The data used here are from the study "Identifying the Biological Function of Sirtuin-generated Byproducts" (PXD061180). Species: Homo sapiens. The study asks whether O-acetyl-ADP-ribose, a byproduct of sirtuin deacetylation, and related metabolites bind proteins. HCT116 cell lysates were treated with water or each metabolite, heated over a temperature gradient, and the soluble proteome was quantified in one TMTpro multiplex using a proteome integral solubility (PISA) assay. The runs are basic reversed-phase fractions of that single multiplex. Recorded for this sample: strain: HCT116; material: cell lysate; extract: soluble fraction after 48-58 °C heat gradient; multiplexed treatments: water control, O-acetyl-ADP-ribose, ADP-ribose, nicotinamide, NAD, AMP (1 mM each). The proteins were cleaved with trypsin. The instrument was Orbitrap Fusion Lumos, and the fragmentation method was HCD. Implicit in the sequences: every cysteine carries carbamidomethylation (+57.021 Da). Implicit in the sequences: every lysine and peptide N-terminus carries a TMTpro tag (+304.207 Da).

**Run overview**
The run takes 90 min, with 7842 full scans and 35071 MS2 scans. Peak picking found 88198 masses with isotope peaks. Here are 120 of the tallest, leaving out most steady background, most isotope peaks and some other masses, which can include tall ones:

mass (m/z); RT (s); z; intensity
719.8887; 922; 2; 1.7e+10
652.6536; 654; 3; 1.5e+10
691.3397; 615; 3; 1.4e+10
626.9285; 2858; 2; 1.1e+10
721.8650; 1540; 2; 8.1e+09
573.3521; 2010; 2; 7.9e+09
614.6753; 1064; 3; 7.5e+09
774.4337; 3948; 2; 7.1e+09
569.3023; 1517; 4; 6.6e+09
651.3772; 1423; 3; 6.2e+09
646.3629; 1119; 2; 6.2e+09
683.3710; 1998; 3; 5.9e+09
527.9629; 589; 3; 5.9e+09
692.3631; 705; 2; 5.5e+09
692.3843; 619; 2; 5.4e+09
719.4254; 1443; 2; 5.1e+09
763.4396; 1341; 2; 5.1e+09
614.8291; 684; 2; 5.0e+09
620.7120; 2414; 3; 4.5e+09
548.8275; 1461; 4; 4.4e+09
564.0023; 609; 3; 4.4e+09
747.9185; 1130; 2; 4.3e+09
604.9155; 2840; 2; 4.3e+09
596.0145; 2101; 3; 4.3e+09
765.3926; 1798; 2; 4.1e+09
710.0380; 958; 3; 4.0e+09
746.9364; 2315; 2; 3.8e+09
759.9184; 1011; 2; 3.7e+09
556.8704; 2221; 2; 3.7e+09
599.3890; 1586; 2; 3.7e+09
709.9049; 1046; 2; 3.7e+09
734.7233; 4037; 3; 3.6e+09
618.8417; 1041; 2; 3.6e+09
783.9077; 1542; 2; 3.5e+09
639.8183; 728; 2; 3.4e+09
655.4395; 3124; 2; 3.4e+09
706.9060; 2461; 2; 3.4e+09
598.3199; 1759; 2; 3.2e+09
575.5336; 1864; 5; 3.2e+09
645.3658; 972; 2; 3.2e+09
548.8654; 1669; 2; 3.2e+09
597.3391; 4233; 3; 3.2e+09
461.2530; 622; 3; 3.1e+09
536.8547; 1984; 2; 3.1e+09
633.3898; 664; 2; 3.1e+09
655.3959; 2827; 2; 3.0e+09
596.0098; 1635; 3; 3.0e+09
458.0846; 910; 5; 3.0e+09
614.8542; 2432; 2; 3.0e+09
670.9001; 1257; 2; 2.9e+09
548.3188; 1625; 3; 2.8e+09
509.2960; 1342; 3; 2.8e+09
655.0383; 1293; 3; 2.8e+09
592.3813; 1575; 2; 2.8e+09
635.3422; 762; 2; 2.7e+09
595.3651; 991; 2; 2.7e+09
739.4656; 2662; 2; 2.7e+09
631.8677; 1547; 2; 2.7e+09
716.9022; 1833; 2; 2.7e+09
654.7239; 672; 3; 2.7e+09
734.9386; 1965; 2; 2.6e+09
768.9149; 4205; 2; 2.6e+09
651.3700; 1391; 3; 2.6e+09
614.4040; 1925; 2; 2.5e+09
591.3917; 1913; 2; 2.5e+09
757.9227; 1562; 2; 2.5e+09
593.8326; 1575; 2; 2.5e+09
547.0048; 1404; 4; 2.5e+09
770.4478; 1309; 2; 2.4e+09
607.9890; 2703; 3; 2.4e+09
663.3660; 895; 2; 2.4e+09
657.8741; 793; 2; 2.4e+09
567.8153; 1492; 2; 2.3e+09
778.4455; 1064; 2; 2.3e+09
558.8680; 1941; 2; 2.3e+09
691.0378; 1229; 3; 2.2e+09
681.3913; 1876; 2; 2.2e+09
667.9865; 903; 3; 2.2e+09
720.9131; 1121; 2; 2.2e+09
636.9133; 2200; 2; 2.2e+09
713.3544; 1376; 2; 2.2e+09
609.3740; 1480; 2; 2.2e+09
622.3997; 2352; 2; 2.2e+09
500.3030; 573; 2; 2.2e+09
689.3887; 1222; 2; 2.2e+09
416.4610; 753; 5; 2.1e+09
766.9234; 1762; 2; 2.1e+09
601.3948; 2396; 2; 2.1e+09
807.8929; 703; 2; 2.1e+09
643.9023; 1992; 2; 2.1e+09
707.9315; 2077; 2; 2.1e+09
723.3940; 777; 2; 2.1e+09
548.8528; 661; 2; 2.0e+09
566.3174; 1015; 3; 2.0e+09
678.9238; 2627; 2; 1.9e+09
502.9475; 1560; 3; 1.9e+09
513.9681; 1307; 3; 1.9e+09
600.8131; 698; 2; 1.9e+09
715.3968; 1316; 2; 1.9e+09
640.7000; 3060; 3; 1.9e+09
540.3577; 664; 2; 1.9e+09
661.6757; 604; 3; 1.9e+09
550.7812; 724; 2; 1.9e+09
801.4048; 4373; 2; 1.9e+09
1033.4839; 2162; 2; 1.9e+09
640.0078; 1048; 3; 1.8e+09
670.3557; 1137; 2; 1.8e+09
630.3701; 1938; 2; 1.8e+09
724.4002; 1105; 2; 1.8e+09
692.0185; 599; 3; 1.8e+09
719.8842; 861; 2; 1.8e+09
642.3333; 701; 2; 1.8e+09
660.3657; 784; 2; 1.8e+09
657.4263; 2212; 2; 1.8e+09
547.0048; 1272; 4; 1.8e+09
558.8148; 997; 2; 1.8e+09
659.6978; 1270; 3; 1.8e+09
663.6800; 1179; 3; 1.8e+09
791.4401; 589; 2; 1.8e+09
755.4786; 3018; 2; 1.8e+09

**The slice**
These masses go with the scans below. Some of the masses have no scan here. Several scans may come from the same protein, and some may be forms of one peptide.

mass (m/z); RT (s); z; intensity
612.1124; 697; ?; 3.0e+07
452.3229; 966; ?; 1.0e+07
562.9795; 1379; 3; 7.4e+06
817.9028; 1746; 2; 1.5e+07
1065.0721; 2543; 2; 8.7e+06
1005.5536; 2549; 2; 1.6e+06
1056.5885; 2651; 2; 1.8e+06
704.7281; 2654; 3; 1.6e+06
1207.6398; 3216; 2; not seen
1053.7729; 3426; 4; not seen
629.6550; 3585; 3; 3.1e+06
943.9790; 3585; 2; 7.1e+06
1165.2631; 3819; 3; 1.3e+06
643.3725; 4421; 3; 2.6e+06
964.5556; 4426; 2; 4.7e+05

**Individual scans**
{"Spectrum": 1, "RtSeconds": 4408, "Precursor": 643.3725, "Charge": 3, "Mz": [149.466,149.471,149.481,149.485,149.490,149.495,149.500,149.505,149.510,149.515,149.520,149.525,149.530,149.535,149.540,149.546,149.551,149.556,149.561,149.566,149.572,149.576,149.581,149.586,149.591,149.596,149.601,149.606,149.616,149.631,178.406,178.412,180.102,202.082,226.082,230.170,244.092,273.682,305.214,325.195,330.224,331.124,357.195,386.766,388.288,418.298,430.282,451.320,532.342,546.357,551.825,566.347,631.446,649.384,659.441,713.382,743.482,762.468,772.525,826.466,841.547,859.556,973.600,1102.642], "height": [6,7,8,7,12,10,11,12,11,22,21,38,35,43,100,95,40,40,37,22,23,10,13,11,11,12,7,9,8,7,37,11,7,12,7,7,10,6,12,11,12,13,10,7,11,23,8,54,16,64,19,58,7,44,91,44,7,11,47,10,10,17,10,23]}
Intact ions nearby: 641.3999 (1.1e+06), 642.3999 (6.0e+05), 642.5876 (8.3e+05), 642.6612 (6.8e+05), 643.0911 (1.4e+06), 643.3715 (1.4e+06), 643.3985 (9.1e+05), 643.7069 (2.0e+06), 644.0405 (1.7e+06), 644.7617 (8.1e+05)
Explained peaks: 659.441 -> b3+; 546.357 -> b2+; 566.347 -> y2+; 451.320 -> y1+; 772.525 -> b4+; 649.384 -> y3-CH4SO+; 713.382 -> y3+; 1102.642 -> b7+; 418.298 -> b1+; 859.556 -> b5+; 331.124 -> internal SNE; 305.214 -> whole tag; 762.468 -> y4-CH4SO+; 325.195 -> y3-CH4SO++; 973.600 -> b6+; 841.547 -> b5-H2O+; 357.195 -> y3++; 826.466 -> y4+; 631.446 -> a3+
Best candidate: LQLLSNEIM(+15.99)DK
Certainty: 0.99
Other possibilities: none close
Protein: Centromere protein F (CENPF, P49454)

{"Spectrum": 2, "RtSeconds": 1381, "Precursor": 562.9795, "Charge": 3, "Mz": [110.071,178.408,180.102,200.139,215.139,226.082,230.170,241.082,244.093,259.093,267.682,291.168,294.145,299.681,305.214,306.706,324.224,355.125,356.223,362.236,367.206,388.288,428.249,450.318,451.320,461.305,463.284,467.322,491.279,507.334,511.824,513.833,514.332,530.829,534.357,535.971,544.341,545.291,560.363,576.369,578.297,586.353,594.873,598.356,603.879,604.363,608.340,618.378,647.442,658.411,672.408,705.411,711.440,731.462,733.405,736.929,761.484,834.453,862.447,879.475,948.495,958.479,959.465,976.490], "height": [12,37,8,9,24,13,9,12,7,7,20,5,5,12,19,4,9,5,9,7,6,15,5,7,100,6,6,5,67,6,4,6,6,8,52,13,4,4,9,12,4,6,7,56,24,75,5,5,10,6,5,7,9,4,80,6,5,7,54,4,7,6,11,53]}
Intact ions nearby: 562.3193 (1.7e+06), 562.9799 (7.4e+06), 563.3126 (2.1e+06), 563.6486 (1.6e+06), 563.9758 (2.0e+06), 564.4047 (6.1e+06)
Explained peaks: 451.320 -> y1+; 733.405 -> b4+; 604.363 -> b3+; 491.279 -> b2+; 598.356 -> y2+; 862.447 -> b5+; 976.490 -> b6+; 534.357 -> y2-CH4SO+; 267.682 -> y2-CH4SO++; 305.214 -> whole tag; 226.082 -> internal EN-H2O; 576.369 -> a3+; 241.082 -> internal EE-H2O; 299.681 -> y2++; 959.465 -> b6-NH3+; 647.442 -> y3-CH4SO+; 711.440 -> y3+; 356.223 -> y3++; 324.224 -> y3-CH4SO++; 705.411 -> a4+; 259.093 -> internal EE; 948.495 -> a6+; 244.093 -> internal EN; 362.236 -> b1+; 834.453 -> a5+; 586.353 -> b3-H2O+; 958.479 -> b6-H2O+; 463.284 -> a2+; 761.484 -> y4-CH4SO+; 291.168 -> y2-NH3++
Best candidate: GEIEENLM(+15.99)K
Certainty: 0.99
Other possibilities: none close
Protein: Centromere protein F (CENPF, P49454)

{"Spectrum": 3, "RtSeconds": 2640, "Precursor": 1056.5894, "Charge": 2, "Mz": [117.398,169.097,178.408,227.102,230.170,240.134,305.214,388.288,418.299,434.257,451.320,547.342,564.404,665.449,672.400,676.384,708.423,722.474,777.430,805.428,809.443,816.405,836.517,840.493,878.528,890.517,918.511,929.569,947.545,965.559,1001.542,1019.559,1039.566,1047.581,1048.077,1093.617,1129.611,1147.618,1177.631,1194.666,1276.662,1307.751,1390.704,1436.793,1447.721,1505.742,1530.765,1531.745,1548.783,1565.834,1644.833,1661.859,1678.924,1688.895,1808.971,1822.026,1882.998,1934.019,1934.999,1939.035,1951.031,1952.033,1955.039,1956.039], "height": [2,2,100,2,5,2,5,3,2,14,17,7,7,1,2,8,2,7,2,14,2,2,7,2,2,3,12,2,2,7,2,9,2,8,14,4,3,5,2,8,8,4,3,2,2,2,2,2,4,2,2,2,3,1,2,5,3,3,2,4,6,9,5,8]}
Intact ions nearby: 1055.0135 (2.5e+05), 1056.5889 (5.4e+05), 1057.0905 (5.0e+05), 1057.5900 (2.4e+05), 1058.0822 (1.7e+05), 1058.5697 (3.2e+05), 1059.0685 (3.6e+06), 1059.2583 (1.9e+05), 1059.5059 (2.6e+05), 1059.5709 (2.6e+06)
Explained peaks: 451.320 -> y1+; 805.428 -> b4+; 434.257 -> b1+; 1048.077 -> p-NH3++; 918.511 -> b5+; 1019.559 -> b6+; 676.384 -> b3+; 1276.662 -> b8+; 1194.666 -> y8+; 1047.581 -> p-H2O++; 965.559 -> y6+; 564.404 -> y2+; 836.517 -> y5+; 722.474 -> y4+; 547.342 -> b2+; 305.214 -> whole tag; 1147.618 -> b7+; 1548.783 -> b11+; 1307.751 -> y9+; 1093.617 -> y7+; 1678.924 -> y12+; 1390.704 -> b9+; 890.517 -> a5+; 1129.611 -> b7-H2O+; 1436.793 -> y10+; 1565.834 -> y11+; 777.430 -> a4+; 1447.721 -> b10+; 1530.765 -> b11-H2O+; 1001.542 -> b6-H2O+; 1177.631 -> y8-NH3+; 1661.859 -> b12+; 1531.745 -> b11-NH3+; 1644.833 -> b12-NH3+; 947.545 -> y6-H2O+; 665.449 -> y3+
Best candidate: EIEELTQENGTLK
Certainty: 0.99
Other possibilities: none close
Protein: Centromere protein F (CENPF, P49454)

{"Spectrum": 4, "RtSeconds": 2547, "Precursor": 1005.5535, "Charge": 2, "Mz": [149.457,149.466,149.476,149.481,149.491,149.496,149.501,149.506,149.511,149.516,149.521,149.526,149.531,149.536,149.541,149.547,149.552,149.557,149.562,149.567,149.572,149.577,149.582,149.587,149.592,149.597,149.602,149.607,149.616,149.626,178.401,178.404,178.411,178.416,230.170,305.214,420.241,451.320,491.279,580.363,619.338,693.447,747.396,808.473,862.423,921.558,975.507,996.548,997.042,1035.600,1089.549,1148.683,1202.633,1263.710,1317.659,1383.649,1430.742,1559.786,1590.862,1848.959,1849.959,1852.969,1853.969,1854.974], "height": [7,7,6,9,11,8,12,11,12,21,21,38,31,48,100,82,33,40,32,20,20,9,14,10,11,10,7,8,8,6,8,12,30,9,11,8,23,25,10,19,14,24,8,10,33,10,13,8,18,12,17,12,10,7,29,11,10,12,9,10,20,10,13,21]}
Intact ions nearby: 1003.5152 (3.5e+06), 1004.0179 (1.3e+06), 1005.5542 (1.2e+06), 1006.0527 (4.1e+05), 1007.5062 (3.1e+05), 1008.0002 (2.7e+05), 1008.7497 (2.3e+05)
Explained peaks: 862.423 -> b5+; 1317.659 -> b9+; 451.320 -> y1+; 693.447 -> y3+; 420.241 -> b1+; 580.363 -> y2+; 997.042 -> p-NH3++; 1089.549 -> b7+; 619.338 -> b3+; 975.507 -> b6+; 1148.683 -> y7+; 1559.786 -> b11+; 1035.600 -> y6+; 808.473 -> y4+; 491.279 -> b2+; 921.558 -> y5+; 1430.742 -> b10+; 1202.633 -> b8+; 1590.862 -> y11+; 996.548 -> p-H2O++; 305.214 -> whole tag; 747.396 -> b4+; 1263.710 -> y8+
Best candidate: DAQQDLNLDIEK
Certainty: 0.99
Other possibilities: none close
Protein: Centromere protein F (CENPF, P49454)

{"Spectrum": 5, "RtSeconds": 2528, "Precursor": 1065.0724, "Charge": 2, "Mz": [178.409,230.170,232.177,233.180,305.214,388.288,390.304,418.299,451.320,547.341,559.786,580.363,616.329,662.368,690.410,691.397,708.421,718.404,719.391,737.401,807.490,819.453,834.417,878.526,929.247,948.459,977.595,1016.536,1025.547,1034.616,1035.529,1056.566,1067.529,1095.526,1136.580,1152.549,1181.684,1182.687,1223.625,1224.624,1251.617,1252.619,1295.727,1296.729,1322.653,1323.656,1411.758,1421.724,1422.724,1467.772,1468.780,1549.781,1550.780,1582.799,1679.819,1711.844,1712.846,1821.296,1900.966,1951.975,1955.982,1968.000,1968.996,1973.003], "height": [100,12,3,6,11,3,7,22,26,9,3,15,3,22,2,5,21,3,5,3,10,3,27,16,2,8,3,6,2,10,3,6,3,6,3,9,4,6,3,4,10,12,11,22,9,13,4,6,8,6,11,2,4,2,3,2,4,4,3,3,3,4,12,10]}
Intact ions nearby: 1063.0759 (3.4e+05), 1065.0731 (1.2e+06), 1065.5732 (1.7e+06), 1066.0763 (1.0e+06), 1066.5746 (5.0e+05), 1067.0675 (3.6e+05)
Explained peaks: no assignments
Best candidate: no confident match

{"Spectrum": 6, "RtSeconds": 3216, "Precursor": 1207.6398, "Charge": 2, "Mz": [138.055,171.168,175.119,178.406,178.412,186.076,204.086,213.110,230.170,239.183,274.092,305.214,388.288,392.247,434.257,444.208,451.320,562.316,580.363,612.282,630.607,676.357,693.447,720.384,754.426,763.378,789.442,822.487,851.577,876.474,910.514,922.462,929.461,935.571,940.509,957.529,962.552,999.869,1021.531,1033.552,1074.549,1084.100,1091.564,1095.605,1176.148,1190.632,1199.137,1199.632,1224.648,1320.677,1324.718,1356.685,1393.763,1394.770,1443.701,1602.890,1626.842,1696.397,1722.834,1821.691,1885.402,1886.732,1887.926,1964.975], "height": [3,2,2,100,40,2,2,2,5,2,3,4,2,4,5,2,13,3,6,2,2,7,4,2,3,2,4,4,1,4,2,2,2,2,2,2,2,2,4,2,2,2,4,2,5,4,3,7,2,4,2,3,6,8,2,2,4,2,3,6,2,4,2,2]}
Explained peaks: 451.320 -> y1+; 676.357 -> b3+; 1199.632 -> p-NH3++ isotope; 580.363 -> y2+; 434.257 -> b1+; 1190.632 -> b8+; 305.214 -> whole tag; 1091.564 -> b7+; 876.474 -> b5+; 693.447 -> y3+; 822.487 -> y4+; 789.442 -> b4+; 562.316 -> b2+; 1199.137 -> p-NH3++; 1095.605 -> y6+; 1224.648 -> y7+; 444.208 -> internal SQVE; 935.571 -> y5+
Best candidate: EQNLSSQVECLELEK
Certainty: 0.99
Other possibilities: none close
Protein: Centromere protein F (CENPF, P49454)

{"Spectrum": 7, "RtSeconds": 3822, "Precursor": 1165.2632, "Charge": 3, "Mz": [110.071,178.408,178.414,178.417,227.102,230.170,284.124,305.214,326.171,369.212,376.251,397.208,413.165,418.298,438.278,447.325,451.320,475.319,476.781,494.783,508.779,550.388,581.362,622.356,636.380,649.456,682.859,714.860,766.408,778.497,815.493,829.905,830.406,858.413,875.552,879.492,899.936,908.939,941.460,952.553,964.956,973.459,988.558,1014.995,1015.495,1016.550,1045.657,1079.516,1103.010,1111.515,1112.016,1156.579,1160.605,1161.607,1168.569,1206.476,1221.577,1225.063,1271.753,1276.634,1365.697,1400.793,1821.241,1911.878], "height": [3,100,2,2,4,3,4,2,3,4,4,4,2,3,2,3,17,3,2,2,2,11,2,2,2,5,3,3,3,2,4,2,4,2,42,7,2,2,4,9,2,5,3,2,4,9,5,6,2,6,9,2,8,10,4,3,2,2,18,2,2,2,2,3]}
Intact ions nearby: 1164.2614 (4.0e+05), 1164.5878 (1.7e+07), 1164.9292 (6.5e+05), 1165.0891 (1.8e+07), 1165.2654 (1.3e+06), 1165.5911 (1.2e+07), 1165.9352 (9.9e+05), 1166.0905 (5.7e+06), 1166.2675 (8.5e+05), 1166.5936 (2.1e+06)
Explained peaks: 875.552 -> y5+; 1271.753 -> y9+; 451.320 -> y1+; 550.388 -> y2+; 1112.016 -> b18++ isotope; 1016.550 -> b7+; 952.553 -> b7-CH4SO+; 879.492 -> b6+; 1111.515 -> b18++; 973.459 -> b16++; 649.456 -> y3+; 1045.657 -> y7+; 284.124 -> internal PEG; 376.251 -> b1+; 815.493 -> b6-CH4SO+; 227.102 -> internal EP; 830.406 -> b13++ isotope; 397.208 -> internal PEGL; 475.319 -> b2+; 988.558 -> a7+; 714.860 -> b11++; 326.171 -> internal PEV; 447.325 -> a2+; 110.071 -> H immonium; 766.408 -> b5+; 908.939 -> b15++; 305.214 -> whole tag; 508.779 -> b7++; 899.936 -> b15-H2O++; 413.165 -> internal PAED; 778.497 -> y4+; 438.278 -> y5++; 636.380 -> y9++; 858.413 -> b14++; 622.356 -> b3+; 829.905 -> b13++; 1400.793 -> y10+
Best candidate: AVM(+15.99)SGIHPAEDTEGTEFEPEGLPEVVK as its M+1 isotope
Certainty: 0.99
Other possibilities: none close
Protein: Centromere protein F (CENPF, P49454)

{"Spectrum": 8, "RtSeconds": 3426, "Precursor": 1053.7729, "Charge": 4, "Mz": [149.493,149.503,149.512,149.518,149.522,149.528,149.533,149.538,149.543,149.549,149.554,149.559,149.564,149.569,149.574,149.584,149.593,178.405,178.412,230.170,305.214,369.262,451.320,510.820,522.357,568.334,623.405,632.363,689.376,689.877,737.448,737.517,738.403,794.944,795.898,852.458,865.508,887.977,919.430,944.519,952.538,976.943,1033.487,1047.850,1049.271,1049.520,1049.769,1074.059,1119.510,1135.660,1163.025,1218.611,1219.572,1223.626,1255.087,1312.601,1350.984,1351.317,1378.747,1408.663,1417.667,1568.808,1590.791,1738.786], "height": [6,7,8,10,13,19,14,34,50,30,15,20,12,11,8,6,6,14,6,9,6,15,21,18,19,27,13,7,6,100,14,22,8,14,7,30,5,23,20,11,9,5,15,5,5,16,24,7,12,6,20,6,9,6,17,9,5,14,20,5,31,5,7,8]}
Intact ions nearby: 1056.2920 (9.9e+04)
Explained peaks: no assignments
Best candidate: unidentified

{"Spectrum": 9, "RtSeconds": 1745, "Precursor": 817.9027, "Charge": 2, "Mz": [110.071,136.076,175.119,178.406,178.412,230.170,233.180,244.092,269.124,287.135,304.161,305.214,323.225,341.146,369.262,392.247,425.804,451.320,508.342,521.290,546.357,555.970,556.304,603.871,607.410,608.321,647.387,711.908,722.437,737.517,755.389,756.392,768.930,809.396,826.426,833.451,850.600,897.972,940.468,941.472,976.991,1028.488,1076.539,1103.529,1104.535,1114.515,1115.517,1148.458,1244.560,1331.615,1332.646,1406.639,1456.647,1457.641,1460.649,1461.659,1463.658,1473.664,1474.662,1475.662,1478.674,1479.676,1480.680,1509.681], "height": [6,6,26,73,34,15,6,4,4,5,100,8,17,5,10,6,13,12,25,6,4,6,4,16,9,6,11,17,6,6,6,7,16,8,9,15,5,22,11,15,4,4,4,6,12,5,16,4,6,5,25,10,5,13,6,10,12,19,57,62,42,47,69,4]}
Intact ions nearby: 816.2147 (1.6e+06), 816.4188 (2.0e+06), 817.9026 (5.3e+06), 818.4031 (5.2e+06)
Explained peaks: 304.161 -> y2+; 175.119 -> y1+; 940.468 -> b6+; 826.426 -> b5+; 809.396 -> p-NH3++; 305.214 -> whole tag; 521.290 -> b2+; 136.076 -> Y immonium; 608.321 -> b3+; 755.389 -> b4+; 392.247 -> b1+; 1103.529 -> b7+; 1114.515 -> y9+; 287.135 -> y2-NH3+
Best candidate: SESFANYIDER
Certainty: 0.99
Other possibilities: none close
Protein: Centromere protein F (CENPF, P49454)

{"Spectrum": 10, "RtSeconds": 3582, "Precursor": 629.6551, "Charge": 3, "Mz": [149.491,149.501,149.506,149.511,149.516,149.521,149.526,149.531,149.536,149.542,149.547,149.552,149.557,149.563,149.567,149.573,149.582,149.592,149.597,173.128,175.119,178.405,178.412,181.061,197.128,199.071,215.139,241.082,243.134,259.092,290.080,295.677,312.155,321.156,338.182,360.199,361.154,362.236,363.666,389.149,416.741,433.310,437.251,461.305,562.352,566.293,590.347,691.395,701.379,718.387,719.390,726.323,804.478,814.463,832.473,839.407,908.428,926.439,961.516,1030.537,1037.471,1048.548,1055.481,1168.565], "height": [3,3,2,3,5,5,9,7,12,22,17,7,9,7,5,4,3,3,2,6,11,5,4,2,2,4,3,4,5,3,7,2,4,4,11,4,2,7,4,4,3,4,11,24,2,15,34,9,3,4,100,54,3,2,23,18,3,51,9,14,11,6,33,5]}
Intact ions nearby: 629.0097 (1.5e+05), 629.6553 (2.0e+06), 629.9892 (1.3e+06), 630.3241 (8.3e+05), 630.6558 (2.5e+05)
Explained peaks: 719.390 -> b4+; 726.323 -> y5+; 926.439 -> y7+; 590.347 -> b3+; 1055.481 -> y8+; 461.305 -> b2+; 832.473 -> b5+; 839.407 -> y6+; 566.293 -> y4+; 1030.537 -> b7-H2O+; 338.182 -> y2+; 1037.471 -> y8-H2O+; 437.251 -> y3+; 175.119 -> y1+; 961.516 -> b6+; 691.395 -> a4+; 290.080 -> internal CE; 362.236 -> b1+; 1048.548 -> b7+; 243.134 -> internal EL; 1168.565 -> y9+; 389.149 -> internal CEV; 363.666 -> y5++; 321.156 -> y2-NH3+; 433.310 -> a2+; 241.082 -> internal EE-H2O; 215.139 -> internal EL-CO; 259.092 -> internal EE; 804.478 -> a5+; 908.428 -> y7-H2O+; 701.379 -> b4-H2O+; 562.352 -> a3+; 814.463 -> b5-H2O+; 361.154 -> internal SLC
Best candidate: GVEELESLCEVYR
Certainty: 0.99
Other possibilities: none close
Protein: Centromere protein F (CENPF, P49454)

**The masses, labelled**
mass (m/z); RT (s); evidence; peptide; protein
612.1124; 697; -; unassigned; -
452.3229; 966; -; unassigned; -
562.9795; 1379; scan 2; GEIEENLM(+15.99)K; CENPF
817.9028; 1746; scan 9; SESFANYIDER; CENPF
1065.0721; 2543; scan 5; unassigned; -
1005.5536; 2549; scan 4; DAQQDLNLDIEK; CENPF
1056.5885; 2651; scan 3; EIEELTQENGTLK; CENPF
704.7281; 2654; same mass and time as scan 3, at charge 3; EIEELTQENGTLK; CENPF
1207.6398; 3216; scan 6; EQNLSSQVECLELEK; CENPF
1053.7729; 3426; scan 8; unassigned; -
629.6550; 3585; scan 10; GVEELESLCEVYR; CENPF
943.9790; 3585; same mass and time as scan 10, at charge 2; GVEELESLCEVYR; CENPF
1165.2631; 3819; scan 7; AVM(+15.99)SGIHPAEDTEGTEFEPEGLPEVVK as its M+1 isotope; CENPF
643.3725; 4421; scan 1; LQLLSNEIM(+15.99)DK; CENPF
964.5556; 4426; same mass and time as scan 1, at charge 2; LQLLSNEIM(+15.99)DK; CENPF

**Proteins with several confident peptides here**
- Scans 1, 2, 3, 4, 6, 7, 9 and 10: 8 peptides of Centromere protein F (CENPF, P49454). These scans cover residues 739-749, 861-869, 968-980, 997-1007, 1548-1560, 1697-1708, 2468-2482 and 2960-2986 of its 3114 residues.